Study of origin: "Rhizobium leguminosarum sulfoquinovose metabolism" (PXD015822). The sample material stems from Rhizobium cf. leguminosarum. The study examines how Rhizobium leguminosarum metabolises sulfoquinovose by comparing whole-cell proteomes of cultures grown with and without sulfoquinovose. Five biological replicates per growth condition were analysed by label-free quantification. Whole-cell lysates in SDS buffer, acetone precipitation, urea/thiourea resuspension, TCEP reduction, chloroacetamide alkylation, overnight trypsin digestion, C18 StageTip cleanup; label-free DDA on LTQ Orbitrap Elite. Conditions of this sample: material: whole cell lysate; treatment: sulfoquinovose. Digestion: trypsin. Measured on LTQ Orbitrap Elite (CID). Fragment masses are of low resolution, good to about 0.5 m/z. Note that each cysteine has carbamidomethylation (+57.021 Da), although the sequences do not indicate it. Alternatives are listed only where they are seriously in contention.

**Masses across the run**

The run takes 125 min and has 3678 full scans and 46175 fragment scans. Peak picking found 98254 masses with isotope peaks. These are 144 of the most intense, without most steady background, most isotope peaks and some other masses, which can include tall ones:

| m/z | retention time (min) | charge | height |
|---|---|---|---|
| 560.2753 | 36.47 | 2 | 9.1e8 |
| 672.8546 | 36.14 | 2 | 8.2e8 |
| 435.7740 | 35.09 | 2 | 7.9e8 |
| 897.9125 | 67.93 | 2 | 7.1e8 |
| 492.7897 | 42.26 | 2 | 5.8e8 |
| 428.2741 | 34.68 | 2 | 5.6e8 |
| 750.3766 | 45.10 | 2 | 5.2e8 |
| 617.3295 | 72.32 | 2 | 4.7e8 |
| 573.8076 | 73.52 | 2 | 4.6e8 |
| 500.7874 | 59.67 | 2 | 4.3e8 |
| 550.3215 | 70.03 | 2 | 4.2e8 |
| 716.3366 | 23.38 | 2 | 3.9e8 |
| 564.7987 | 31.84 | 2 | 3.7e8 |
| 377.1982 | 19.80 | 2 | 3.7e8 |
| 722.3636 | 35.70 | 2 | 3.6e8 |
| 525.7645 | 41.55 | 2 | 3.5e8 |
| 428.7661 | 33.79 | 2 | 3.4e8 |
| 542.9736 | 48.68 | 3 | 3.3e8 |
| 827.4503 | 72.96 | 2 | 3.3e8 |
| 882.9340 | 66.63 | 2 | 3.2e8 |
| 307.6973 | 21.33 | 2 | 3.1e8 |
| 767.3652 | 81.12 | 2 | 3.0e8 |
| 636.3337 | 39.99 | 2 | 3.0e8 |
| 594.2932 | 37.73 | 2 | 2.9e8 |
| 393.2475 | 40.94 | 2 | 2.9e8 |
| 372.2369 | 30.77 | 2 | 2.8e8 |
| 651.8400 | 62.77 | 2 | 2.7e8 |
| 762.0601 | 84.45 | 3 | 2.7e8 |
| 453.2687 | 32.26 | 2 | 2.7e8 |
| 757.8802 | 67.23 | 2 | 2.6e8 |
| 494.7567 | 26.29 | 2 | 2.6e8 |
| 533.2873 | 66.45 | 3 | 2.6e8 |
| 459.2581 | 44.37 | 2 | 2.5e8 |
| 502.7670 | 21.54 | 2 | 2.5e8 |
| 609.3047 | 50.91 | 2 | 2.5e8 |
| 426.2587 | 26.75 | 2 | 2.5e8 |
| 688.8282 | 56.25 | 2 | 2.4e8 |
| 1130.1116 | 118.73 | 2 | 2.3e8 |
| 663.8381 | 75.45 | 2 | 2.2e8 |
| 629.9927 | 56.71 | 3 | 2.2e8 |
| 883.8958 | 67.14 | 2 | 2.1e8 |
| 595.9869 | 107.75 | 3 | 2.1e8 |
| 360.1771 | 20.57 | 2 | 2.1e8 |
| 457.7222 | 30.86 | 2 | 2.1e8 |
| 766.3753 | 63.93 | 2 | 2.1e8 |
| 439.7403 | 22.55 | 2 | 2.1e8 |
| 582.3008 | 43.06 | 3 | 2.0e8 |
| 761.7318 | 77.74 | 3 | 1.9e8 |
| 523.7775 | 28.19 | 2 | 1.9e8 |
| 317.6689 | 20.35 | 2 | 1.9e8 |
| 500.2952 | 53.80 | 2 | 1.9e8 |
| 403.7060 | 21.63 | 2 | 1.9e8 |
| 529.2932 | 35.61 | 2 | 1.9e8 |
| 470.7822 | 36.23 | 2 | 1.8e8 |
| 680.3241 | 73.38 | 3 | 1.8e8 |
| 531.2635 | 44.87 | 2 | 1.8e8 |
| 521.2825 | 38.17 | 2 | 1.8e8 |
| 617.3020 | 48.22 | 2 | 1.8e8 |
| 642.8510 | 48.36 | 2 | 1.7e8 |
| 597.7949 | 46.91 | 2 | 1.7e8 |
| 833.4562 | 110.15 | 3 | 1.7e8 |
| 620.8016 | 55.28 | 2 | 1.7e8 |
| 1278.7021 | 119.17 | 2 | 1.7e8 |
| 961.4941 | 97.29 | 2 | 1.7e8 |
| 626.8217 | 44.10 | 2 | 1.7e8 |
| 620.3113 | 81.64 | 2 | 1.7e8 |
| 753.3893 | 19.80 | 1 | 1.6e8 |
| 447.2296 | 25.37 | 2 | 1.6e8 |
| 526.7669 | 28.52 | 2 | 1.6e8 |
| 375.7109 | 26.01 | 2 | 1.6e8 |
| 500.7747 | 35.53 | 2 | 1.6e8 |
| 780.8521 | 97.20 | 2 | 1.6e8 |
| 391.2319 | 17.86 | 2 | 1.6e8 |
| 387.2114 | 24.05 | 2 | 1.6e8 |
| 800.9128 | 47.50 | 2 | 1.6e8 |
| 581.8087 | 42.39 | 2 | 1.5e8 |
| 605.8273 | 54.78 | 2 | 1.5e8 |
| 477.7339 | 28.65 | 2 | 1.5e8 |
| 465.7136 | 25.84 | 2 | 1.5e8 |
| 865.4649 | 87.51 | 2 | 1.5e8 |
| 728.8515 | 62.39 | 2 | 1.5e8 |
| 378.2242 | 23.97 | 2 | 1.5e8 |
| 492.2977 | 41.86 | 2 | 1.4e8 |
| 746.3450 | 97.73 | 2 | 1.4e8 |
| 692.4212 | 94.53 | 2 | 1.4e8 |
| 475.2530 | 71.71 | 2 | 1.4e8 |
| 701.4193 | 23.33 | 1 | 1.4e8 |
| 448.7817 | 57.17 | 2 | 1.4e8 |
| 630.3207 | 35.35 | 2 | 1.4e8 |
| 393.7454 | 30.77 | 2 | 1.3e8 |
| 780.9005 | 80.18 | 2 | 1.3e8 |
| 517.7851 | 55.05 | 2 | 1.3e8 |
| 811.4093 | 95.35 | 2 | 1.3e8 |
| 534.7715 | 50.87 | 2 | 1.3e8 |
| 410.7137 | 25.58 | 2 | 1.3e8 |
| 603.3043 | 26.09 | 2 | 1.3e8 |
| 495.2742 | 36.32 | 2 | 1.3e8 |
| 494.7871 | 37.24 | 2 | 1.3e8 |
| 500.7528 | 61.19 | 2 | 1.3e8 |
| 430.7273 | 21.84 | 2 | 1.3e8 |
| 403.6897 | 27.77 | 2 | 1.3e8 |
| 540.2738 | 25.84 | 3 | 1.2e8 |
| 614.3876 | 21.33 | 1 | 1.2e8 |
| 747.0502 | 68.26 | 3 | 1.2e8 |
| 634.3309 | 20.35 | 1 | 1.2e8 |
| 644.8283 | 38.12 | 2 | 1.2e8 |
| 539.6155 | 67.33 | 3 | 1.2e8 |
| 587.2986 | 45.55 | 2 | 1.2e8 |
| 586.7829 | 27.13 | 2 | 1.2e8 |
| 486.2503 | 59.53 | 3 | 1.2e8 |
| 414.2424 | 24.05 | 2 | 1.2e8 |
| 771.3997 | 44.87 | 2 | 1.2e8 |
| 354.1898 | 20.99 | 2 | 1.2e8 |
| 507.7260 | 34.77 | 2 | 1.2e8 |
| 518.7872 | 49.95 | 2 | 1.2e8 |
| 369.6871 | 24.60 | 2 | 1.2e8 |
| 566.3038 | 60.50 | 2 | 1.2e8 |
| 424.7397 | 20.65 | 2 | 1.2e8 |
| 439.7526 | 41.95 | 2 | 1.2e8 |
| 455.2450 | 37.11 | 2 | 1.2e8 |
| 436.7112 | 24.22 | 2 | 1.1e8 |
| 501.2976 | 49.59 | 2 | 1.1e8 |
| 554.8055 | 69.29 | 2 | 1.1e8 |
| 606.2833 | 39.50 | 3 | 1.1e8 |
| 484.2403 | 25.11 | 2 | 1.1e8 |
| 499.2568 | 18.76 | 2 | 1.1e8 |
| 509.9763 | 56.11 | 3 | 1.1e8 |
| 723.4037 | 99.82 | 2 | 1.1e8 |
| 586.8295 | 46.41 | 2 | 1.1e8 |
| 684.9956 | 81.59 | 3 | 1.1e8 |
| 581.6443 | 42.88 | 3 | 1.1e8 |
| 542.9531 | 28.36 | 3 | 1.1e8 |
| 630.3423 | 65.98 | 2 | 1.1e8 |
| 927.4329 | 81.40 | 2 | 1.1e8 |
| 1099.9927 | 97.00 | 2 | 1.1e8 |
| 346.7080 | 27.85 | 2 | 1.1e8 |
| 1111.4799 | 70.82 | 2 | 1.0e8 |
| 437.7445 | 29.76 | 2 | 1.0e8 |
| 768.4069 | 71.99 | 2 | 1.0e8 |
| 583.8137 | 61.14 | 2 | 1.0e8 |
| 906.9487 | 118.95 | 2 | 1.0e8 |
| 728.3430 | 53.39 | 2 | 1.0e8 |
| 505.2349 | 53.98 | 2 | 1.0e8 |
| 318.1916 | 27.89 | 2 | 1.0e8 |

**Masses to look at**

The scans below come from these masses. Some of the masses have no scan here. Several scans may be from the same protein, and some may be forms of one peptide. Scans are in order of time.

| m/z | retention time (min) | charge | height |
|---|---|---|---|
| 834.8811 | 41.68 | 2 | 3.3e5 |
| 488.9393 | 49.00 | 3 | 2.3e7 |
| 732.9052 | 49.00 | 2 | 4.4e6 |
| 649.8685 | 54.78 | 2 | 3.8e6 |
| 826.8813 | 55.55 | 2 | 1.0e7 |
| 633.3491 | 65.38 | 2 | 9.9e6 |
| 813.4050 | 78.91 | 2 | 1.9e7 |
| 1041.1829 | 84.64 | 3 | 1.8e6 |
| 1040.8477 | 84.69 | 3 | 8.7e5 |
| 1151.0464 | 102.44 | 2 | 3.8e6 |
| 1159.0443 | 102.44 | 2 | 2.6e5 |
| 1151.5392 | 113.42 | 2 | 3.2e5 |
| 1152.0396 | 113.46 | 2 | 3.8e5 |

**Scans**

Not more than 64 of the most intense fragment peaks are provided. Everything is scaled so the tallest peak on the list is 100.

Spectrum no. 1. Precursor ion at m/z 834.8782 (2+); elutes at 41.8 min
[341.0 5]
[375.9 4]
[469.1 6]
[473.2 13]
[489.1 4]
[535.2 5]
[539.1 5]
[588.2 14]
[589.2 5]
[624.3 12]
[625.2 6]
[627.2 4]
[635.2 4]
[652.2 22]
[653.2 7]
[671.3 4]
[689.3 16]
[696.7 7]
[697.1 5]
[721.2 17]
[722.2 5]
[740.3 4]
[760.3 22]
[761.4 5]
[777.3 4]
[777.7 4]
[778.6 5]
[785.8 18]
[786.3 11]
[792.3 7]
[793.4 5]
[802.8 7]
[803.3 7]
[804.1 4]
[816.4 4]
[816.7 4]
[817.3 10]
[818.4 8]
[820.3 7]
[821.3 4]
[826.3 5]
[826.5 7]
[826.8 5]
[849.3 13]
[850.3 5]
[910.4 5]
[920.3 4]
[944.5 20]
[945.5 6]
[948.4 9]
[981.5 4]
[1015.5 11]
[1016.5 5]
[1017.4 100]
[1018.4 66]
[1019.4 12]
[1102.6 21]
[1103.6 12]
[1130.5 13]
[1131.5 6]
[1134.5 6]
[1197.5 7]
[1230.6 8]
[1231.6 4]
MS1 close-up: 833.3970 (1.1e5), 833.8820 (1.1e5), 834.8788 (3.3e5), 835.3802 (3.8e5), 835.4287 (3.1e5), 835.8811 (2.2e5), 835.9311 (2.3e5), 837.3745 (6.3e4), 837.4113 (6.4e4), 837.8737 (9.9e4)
Leading candidate: LYDM[Oxidation]LPAGAGESSEGR
Posterior probability: 0.99
Fragment annotation:
- y5, 535.2
- b4, 539.1
- a5, 624.3
- b5, 652.2
- b5 isotope, 653.2
- y7, 721.2
- y7 isotope, 722.2
- b7, 820.3
- b7 isotope, 821.3
- y9, 849.3
- y9 isotope, 850.3
- y10, 920.3
- b9, 948.4
- y11, 1017.4
- y11 isotope, 1018.4
- y12, 1130.5
- y12 isotope, 1131.5
- b11, 1134.5

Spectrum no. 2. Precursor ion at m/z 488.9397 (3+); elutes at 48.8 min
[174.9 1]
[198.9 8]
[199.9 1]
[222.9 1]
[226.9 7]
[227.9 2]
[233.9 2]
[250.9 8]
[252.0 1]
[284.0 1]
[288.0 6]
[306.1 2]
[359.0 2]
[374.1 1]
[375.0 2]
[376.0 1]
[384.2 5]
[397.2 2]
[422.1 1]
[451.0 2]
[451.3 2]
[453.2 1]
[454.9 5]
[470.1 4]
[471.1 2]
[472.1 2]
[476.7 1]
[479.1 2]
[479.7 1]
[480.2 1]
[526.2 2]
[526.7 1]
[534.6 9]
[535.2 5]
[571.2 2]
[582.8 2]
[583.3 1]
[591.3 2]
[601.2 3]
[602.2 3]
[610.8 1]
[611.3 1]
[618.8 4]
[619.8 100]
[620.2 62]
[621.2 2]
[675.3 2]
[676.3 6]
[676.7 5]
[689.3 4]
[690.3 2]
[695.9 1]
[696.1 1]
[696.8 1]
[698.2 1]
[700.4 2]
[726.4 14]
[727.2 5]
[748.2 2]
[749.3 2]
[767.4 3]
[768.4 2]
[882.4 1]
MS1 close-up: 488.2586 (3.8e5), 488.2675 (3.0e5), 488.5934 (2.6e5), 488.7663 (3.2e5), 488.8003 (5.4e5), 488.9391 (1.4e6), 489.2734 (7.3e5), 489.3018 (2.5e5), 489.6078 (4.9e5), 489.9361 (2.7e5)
Leading candidate: IIGISVDPVESHAK
Posterior probability: 0.99
Fragment annotation:
- b4 2+ or a2, 198.9
- y7-NH3 3+ or y7-H2O 3+, 250.9
- y7 2+, 384.2
- y10 2+, 534.6
- y11 2+, 591.3
- y12 2+, 619.8
- y13 2+, 676.3
- y7, 767.4
- y7 isotope, 768.4

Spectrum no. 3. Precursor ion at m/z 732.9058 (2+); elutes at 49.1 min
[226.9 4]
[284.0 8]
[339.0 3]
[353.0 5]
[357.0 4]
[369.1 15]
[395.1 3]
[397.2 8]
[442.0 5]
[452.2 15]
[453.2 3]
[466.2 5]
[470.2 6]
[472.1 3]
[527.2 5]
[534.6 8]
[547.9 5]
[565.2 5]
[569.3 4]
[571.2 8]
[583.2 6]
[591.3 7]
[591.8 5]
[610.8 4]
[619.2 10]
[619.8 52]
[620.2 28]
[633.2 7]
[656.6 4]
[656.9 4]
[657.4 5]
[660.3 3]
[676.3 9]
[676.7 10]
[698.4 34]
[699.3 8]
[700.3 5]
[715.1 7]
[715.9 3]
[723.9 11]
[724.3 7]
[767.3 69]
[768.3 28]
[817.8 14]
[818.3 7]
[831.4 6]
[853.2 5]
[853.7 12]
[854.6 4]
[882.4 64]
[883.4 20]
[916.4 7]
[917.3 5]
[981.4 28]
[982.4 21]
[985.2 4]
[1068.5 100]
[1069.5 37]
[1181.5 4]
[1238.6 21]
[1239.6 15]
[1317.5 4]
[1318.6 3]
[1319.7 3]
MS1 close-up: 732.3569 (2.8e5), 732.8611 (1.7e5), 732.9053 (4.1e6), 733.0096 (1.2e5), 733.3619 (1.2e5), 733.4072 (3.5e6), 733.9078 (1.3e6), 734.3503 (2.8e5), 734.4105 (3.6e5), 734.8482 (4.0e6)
The same neutral mass as scan 2, in a different charge state and at about the same time. Recurring here: that scan's y7, y11 2+, y12 2+ and y13 2+.
Leading candidate: IIGISVDPVESHAK
Posterior probability: 0.99
Fragment annotation:
- b3, 284.0
- a4, 369.1
- b4, 397.2
- b5-H2O, 466.2
- y5, 571.2
- y11 2+, 591.3
- y12 2+, 619.8
- y13 2+, 676.7
- b7, 698.4
- b7 isotope, 699.3
- precursor-H2O 2+, 723.9
- y7, 767.3
- y7 isotope, 768.3
- y8, 882.4
- y8 isotope, 883.4
- y9, 981.4
- y9 isotope, 982.4
- y10, 1068.5
- y10 isotope, 1069.5
- y11, 1181.5
- y12, 1238.6
- y12 isotope, 1239.6
- b13, 1318.6

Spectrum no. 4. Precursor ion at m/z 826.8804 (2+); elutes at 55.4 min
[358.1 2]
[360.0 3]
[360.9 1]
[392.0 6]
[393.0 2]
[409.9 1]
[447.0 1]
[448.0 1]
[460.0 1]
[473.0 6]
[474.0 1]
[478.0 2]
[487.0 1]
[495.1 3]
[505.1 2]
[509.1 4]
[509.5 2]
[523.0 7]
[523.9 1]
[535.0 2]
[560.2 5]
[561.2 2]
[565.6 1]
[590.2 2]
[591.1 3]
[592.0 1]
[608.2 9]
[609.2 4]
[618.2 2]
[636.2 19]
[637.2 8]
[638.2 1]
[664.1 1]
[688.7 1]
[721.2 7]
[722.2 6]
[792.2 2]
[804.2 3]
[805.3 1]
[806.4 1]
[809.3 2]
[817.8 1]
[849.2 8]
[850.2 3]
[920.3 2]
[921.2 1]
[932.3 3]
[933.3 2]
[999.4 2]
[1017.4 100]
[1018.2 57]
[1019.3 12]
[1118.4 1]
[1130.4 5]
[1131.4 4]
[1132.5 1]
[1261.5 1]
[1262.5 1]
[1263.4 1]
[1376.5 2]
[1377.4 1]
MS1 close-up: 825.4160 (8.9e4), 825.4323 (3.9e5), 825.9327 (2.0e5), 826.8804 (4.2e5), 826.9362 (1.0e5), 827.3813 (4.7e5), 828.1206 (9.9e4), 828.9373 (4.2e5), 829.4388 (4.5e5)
Relative to scan 1, the neutral mass is about 16.00 Da lighter. Recurring here: scan 1's y5, y7, y9, y10, y11 and y12. Shifted by that mass: scan 1's b4 to 523.0, b5 to 636.2, b7 to 804.2, b9 to 932.3.
Leading candidate: LYDMLPAGAGESSEGR
Posterior probability: 0.99
Fragment annotation:
- b3, 392.0
- b3 isotope, 393.0
- a4, 495.1
- b4-H2O, 505.1
- y11 2+, 509.1
- b4, 523.0
- b4 isotope, 523.9
- y5, 535.0
- a5, 608.2
- b5, 636.2
- b5 isotope, 637.2
- y7, 721.2
- y8, 792.2
- b7, 804.2
- b7 isotope, 805.3
- y9, 849.2
- y9 isotope, 850.2
- y10, 920.3
- y10 isotope, 921.2
- b9, 932.3
- b9 isotope, 933.3
- y11, 1017.4
- y11 isotope, 1018.2
- y12, 1130.4
- y12 isotope, 1131.4

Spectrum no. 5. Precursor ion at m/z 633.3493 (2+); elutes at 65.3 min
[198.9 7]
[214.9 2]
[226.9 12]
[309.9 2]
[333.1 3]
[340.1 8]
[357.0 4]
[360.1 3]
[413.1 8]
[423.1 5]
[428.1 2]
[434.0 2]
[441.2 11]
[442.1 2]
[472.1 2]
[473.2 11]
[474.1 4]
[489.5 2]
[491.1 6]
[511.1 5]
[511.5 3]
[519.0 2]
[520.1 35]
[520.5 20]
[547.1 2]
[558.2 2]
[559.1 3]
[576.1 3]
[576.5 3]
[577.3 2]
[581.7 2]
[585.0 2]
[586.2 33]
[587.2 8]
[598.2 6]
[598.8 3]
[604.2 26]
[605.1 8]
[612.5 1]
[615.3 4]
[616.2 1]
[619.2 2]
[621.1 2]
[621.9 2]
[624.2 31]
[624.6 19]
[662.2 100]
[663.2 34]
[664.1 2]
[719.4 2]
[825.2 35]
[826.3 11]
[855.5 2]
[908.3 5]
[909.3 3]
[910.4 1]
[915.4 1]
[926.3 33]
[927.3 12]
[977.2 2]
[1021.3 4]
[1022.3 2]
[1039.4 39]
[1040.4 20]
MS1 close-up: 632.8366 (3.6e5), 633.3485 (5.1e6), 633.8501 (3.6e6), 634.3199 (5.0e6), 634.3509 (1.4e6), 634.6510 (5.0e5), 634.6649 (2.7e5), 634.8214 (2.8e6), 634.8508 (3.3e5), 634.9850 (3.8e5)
Leading candidate: LILTYPMTTGR
Posterior probability: 0.99
Fragment annotation:
- y2-NH3, 214.9
- b2, 226.9
- y3, 333.1
- b3, 340.1
- y7 2+ or a4, 413.1
- b4-H2O, 423.1
- y4, 434.0
- b4, 441.2
- b4 isotope, 442.1
- y9 2+, 520.1
- y5-H2O, 547.1
- b5-H2O, 586.2
- b5-H2O isotope, 587.2
- b5, 604.2
- b5 isotope, 605.1
- precursor-H2O 2+, 624.2
- y6, 662.2
- y6 isotope, 663.2
- y7, 825.2
- y7 isotope, 826.3
- y8-H2O, 908.3
- b8-H2O, 915.4
- y8, 926.3
- y8 isotope, 927.3
- y9-H2O, 1021.3
- y9, 1039.4
- y9 isotope, 1040.4

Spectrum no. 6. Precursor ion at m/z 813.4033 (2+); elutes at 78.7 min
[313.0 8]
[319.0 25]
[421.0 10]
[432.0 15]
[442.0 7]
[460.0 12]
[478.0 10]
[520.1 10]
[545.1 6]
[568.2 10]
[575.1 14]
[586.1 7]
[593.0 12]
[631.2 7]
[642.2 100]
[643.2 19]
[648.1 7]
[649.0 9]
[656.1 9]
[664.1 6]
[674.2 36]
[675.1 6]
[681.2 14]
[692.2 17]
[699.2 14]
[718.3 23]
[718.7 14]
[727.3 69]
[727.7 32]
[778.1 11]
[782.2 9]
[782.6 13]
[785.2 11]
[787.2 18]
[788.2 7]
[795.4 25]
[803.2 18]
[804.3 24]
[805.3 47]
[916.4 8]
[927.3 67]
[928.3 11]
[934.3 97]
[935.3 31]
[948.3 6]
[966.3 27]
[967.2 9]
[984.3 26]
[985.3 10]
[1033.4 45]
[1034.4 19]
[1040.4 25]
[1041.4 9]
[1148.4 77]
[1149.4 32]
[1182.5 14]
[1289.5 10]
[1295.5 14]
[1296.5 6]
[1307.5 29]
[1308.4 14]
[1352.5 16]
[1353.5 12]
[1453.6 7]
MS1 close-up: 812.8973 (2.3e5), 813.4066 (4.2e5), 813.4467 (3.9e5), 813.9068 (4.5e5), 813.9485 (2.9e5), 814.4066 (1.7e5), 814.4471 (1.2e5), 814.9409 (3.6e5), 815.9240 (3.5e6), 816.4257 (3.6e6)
Leading candidate: TATGFDVEYPLIGDK
Posterior probability: 0.99
Fragment annotation:
- b4-H2O, 313.0
- y3, 319.0
- y4, 432.0
- b5-H2O, 460.0
- b5, 478.0
- y5, 545.1
- b6-H2O, 575.1
- b6, 593.0
- y6, 642.2
- y6 isotope, 643.2
- y11 2+, 648.1
- a7, 664.1
- b7-H2O, 674.2
- b7, 692.2
- y13 2+, 727.3
- b8-H2O, 803.2
- precursor-H2O 2+, 804.3
- y7, 805.3
- y8-H2O, 916.4
- y8, 934.3
- y8 isotope, 935.3
- b9-H2O, 966.3
- b9-H2O isotope, 967.2
- b9, 984.3
- b9 isotope, 985.3
- y9, 1033.4
- y9 isotope, 1034.4
- y10, 1148.4
- y10 isotope, 1149.4
- b12-H2O, 1289.5
- y11, 1295.5
- y11 isotope, 1296.5
- b12, 1307.5
- b12 isotope, 1308.4
- y12, 1352.5
- y12 isotope, 1353.5
- y13, 1453.6

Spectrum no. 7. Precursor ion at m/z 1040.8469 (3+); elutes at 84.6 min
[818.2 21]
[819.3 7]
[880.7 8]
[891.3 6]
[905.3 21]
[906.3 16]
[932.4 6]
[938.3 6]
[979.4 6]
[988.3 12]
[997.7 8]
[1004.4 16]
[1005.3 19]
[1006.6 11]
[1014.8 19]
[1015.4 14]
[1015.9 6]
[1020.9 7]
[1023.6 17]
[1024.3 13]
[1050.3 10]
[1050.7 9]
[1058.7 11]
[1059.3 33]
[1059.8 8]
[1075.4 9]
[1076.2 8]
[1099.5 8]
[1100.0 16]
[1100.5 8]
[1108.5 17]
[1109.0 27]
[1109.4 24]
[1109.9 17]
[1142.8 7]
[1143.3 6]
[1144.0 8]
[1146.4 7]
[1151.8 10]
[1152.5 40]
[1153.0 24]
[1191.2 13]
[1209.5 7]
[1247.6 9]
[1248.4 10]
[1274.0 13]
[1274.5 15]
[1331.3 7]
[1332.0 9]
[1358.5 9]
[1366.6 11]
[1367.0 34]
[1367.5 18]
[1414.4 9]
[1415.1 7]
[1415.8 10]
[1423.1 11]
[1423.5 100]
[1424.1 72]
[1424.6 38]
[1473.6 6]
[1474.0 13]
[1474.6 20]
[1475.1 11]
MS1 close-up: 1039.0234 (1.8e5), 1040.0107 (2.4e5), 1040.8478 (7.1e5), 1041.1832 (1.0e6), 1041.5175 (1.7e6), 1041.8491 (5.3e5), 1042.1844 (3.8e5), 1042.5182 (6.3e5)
Leading candidate: HQVATPANWNQGEDVIITAAVSNEDAITR
Posterior probability: 0.99
Fragment annotation:
- y7, 818.2
- b16 2+, 880.7
- y8, 905.3
- b9-NH3 or b18 2+, 988.3
- y9, 1004.4
- b9, 1005.3
- b19 2+, 1023.6
- b20 2+, 1059.3
- y10, 1075.4
- b21-H2O 2+, 1099.5
- b21 2+, 1108.5
- y11, 1146.4
- b22 2+, 1152.5
- y12 or b11, 1247.6
- b24 2+, 1274.0
- b25 2+, 1331.3
- b26 2+, 1367.0
- b27 2+, 1423.5

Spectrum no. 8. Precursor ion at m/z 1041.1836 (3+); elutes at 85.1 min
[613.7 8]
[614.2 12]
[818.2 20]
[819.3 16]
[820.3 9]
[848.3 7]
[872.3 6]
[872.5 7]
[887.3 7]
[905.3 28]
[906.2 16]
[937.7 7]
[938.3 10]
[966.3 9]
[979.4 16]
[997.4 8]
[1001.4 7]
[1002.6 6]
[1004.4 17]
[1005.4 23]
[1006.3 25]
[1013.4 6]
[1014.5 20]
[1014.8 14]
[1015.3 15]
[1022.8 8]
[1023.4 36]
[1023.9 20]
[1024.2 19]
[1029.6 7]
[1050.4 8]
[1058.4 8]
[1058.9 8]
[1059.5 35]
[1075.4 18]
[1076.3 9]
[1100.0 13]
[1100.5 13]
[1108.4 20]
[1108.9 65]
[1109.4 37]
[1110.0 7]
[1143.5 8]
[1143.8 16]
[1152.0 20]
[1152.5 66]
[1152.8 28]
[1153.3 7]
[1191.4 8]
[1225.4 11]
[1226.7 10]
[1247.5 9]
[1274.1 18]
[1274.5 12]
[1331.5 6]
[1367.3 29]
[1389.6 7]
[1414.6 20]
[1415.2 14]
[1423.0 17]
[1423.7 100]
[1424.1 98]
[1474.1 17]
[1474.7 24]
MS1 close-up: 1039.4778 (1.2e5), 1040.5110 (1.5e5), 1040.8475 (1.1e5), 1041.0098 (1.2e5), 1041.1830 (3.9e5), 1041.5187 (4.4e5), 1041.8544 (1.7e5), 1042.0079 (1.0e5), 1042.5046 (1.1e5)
Against scan 7, this peptide measures about 1.01 Da heavier. The peaks in common include that scan's b24 2+, b25 2+, b26 2+, b27 2+, y7, y8, y9 and y10.
Leading candidate: HQVATPANWN[Deamidated]QGEDVIITAAVSNEDAITR
Posterior probability: 0.65
Runners-up: HQVATPAN[Deamidated]WNQGEDVIITAAVSNEDAITR - 0.10; HQVATPANWNQ[Deamidated]GEDVIITAAVSNEDAITR - 0.10
Fragment annotation under the best match:
- y7, 818.2
- b16-H2O 2+, 872.5
- y8-H2O, 887.3
- y8, 905.3
- y8 isotope, 906.2
- b17 2+, 938.3
- b18-H2O 2+, 979.4
- y19 2+, 1001.4
- y9, 1004.4
- b9, 1005.4
- b19 2+, 1023.9
- y10-NH3, 1058.4
- y20 2+, 1058.9
- y10, 1075.4
- y10 isotope, 1076.3
- b21-H2O 2+, 1100.0
- b21 2+, 1108.9
- y21 2+, 1152.0
- b22 2+, 1152.8
- y12, 1247.5
- b24 2+, 1274.1
- b25 2+, 1331.5
- b26 2+, 1367.3
- b27-H2O 2+, 1414.6
- b27 2+, 1423.7
- b28 2+, 1474.7

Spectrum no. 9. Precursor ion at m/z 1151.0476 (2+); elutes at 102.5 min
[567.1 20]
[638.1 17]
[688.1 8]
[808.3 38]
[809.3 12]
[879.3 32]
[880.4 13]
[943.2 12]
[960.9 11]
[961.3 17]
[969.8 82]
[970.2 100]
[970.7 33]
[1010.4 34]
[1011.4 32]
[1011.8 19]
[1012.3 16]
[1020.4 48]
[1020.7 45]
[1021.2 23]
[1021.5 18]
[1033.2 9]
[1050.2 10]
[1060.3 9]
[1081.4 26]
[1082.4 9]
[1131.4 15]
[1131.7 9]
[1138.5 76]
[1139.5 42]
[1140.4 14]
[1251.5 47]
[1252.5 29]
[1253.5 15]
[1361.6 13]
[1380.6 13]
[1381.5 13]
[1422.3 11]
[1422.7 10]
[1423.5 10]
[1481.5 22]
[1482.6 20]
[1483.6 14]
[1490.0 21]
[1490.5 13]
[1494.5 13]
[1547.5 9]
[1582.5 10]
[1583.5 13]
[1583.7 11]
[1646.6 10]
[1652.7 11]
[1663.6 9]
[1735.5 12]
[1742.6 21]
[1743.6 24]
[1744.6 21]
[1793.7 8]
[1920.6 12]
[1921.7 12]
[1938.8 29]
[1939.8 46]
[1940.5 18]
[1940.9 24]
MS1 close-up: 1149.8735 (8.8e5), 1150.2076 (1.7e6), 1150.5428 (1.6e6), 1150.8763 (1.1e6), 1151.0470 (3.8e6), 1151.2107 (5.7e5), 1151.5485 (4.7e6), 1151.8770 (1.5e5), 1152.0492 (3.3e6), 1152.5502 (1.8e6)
Leading candidate: NFTPVCTTELGAMAGLAGEFSK
Posterior probability: 0.99
Fragment annotation:
- y5, 567.1
- y6, 638.1
- y8, 808.3
- y8 isotope, 809.3
- y9, 879.3
- y9 isotope, 880.4
- y19 2+, 970.2
- y10, 1010.4
- y20 2+, 1020.4
- b9, 1050.2
- y11, 1081.4
- y11 isotope, 1082.4
- y12, 1138.5
- y12 isotope, 1139.5
- y13, 1251.5
- y13 isotope, 1252.5
- y14, 1380.6
- y14 isotope, 1381.5
- b13, 1422.7
- b13 isotope, 1423.5
- y15, 1481.5
- y15 isotope, 1482.6
- b16-NH3, 1646.6
- b16, 1663.6
- y17, 1742.6
- y17 isotope, 1743.6
- y19, 1938.8

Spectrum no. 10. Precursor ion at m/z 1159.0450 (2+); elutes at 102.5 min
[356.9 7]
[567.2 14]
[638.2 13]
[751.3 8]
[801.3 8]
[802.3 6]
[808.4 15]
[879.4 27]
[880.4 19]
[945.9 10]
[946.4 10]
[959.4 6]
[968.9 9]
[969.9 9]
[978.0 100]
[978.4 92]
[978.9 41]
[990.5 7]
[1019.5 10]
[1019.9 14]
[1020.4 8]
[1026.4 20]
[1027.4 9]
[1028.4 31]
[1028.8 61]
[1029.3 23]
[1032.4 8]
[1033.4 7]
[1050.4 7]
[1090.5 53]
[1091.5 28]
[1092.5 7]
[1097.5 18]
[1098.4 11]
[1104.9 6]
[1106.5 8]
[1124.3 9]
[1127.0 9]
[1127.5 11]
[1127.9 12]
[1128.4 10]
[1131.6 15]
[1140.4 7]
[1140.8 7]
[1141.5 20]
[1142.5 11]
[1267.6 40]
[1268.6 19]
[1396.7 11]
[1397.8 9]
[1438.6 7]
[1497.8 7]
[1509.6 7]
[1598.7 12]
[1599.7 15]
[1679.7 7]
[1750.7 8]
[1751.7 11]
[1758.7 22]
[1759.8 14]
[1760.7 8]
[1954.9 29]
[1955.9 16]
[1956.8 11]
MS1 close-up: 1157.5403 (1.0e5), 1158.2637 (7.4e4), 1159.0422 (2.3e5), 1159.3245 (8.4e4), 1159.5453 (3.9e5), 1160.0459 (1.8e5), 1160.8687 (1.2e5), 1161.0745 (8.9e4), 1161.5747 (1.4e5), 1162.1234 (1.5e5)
Relative to scan 9, this peptide measures about 15.99 Da heavier. The peaks in common include scan 9's b9, y5, y6, y8 and y9. Moved by the same mass: scan 9's b13 to 1438.6, b16 to 1679.7, y10 to 1026.4, y11 to 1097.5, y13 to 1267.6.
Leading candidate: NFTPVCTTELGAM[Oxidation]AGLAGEFSK
Posterior probability: 0.99
Fragment annotation:
- y5, 567.2
- y6, 638.2
- y7, 751.3
- y8, 808.4
- y9, 879.4
- y9 isotope, 880.4
- y19-H2O 2+, 968.9
- y19 2+, 978.0
- y20-H2O 2+, 1019.5
- y10, 1026.4
- y10 isotope, 1027.4
- y20 2+, 1028.8
- b9-H2O, 1032.4
- b9, 1050.4
- y11, 1097.5
- y11 isotope, 1098.4
- y13, 1267.6
- y13 isotope, 1268.6
- y14, 1396.7
- y14 isotope, 1397.8
- b13, 1438.6
- y15, 1497.8
- b14, 1509.6
- y16, 1598.7
- y16 isotope, 1599.7
- b16, 1679.7
- b17, 1750.7
- y17, 1758.7
- y17 isotope, 1759.8
- y19, 1954.9
- y19 isotope, 1955.9

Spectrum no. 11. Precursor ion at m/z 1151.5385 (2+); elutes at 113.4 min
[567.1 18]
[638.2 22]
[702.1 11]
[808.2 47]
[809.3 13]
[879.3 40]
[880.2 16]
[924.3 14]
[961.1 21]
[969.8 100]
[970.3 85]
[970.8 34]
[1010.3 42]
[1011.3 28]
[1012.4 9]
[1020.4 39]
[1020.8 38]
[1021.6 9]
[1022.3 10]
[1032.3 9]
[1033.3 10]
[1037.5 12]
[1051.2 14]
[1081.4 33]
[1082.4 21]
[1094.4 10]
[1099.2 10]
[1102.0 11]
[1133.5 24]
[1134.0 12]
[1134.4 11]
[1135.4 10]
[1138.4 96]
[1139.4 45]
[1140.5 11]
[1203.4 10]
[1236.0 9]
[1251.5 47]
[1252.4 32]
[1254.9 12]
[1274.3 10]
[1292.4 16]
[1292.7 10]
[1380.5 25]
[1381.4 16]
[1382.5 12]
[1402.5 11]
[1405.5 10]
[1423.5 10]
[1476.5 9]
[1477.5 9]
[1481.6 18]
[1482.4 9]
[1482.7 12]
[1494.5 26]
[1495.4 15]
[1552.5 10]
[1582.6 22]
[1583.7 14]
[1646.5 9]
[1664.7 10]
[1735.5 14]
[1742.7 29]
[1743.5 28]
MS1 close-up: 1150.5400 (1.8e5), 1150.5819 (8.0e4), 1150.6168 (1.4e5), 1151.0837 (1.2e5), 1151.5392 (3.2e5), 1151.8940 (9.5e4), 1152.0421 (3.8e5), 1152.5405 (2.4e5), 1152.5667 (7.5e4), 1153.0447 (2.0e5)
Against scan 9, the neutral mass is about 0.98 Da heavier. Recurring here: scan 9's y11, y12, y13, y14, y15, y17, y19 2+ and y20 2+.
Leading candidate: N[Deamidated]FTPVCTTELGAMAGLAGEFSK
Posterior probability: 0.90
Fragment annotation:
- y5, 567.1
- y6, 638.2
- b6-H2O, 702.1
- y8, 808.2
- y8 isotope, 809.3
- y9, 879.3
- y9 isotope, 880.2
- y19 2+, 969.8
- y10, 1010.3
- y10 isotope, 1011.3
- y20 2+, 1020.4
- b9-H2O, 1033.3
- b9, 1051.2
- y11, 1081.4
- y11 isotope, 1082.4
- y12, 1138.4
- y12 isotope, 1139.4
- b11-H2O, 1203.4
- y13, 1251.5
- y13 isotope, 1252.4
- b12, 1292.4
- y14, 1380.5
- y14 isotope, 1381.4
- b13-H2O, 1405.5
- b13, 1423.5
- b14-H2O, 1476.5
- y15, 1481.6
- y15 isotope, 1482.4
- b14, 1494.5
- b14 isotope, 1495.4
- y16, 1582.6
- y16 isotope, 1583.7
- b16, 1664.7
- b17, 1735.5
- y17, 1742.7
- y17 isotope, 1743.5

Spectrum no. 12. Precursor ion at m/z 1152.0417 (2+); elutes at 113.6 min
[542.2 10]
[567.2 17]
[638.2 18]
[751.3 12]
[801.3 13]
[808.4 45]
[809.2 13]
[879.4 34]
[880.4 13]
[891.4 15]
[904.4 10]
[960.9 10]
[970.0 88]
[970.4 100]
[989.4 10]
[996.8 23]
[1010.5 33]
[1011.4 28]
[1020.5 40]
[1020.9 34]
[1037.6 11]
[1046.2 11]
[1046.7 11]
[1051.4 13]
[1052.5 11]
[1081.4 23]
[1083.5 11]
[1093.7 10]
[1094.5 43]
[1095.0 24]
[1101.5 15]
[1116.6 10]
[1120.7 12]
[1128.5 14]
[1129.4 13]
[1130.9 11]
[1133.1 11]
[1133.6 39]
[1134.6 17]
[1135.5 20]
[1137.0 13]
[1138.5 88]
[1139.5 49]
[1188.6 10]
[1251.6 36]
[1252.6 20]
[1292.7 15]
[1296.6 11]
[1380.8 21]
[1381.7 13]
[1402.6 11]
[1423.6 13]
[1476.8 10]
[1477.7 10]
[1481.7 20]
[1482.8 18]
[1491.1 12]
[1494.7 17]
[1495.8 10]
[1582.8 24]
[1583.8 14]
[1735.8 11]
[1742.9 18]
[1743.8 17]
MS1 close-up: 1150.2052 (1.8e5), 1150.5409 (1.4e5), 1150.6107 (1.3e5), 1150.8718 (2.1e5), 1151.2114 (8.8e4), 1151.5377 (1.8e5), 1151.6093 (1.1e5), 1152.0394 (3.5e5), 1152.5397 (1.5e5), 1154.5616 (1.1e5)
Leading candidate: N[Deamidated]FTPVCTTELGAMAGLAGEFSK selected as M+1
Posterior probability: 0.90
Fragment annotation:
- b5-H2O, 542.2
- y5, 567.2
- y6, 638.2
- y7, 751.3
- y8, 808.4
- y9, 879.4
- y9 isotope, 880.4
- b8-H2O, 904.4
- y19 2+, 970.4
- y10, 1010.5
- y10 isotope, 1011.4
- y20 2+, 1020.5
- b9, 1051.4
- b9 isotope, 1052.5
- y11, 1081.4
- y12, 1138.5
- y12 isotope, 1139.5
- y13, 1251.6
- y13 isotope, 1252.6
- b12, 1292.7
- y14, 1380.8
- y14 isotope, 1381.7
- b13, 1423.6
- b14-H2O, 1476.8
- b14-NH3, 1477.7
- y15, 1481.7
- y15 isotope, 1482.8
- b14, 1494.7
- b14 isotope, 1495.8
- y16, 1582.8
- y16 isotope, 1583.8
- b17, 1735.8
- y17, 1742.9
- y17 isotope, 1743.8

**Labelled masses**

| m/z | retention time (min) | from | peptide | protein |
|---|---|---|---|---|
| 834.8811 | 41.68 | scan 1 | LYDM[Oxidation]LPAGAGESSEGR | Thioredoxin peroxidase (A0A4Q1TQ87) |
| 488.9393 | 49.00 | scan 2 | IIGISVDPVESHAK | Thioredoxin peroxidase (A0A4Q1TQ87) |
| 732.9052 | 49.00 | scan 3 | IIGISVDPVESHAK | Thioredoxin peroxidase (A0A4Q1TQ87) |
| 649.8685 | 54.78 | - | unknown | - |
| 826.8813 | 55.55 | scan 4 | LYDMLPAGAGESSEGR | Thioredoxin peroxidase (A0A4Q1TQ87) |
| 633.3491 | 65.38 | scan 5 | LILTYPMTTGR | Thioredoxin peroxidase (A0A4Q1TQ87) |
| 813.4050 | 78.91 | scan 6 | TATGFDVEYPLIGDK | Thioredoxin peroxidase (A0A4Q1TQ87) |
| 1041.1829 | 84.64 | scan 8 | HQVATPANWN[Deamidated]QGEDVIITAAVSNEDAITR (uncertain) | Thioredoxin peroxidase (A0A4Q1TQ87) |
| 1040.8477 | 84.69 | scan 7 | HQVATPANWNQGEDVIITAAVSNEDAITR | Thioredoxin peroxidase (A0A4Q1TQ87) |
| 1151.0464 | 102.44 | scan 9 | NFTPVCTTELGAMAGLAGEFSK | Thioredoxin peroxidase (A0A4Q1TQ87) |
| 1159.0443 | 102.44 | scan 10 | NFTPVCTTELGAM[Oxidation]AGLAGEFSK | Thioredoxin peroxidase (A0A4Q1TQ87) |
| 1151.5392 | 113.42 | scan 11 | N[Deamidated]FTPVCTTELGAMAGLAGEFSK | Thioredoxin peroxidase (A0A4Q1TQ87) |
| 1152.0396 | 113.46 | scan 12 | N[Deamidated]FTPVCTTELGAMAGLAGEFSK selected as M+1 | Thioredoxin peroxidase (A0A4Q1TQ87) |

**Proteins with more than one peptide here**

- Scans 1, 2, 3, 4, 5, 6, 7, 8, 9, 10, 11 and 12: 6 peptides of Thioredoxin peroxidase (B5P46_22335, A0A4Q1TQ87, Rhizobium leguminosarum). These scans cover residues 40-61, 66-79, 86-100, 107-122, 144-154 and 172-200 of its 219 residues.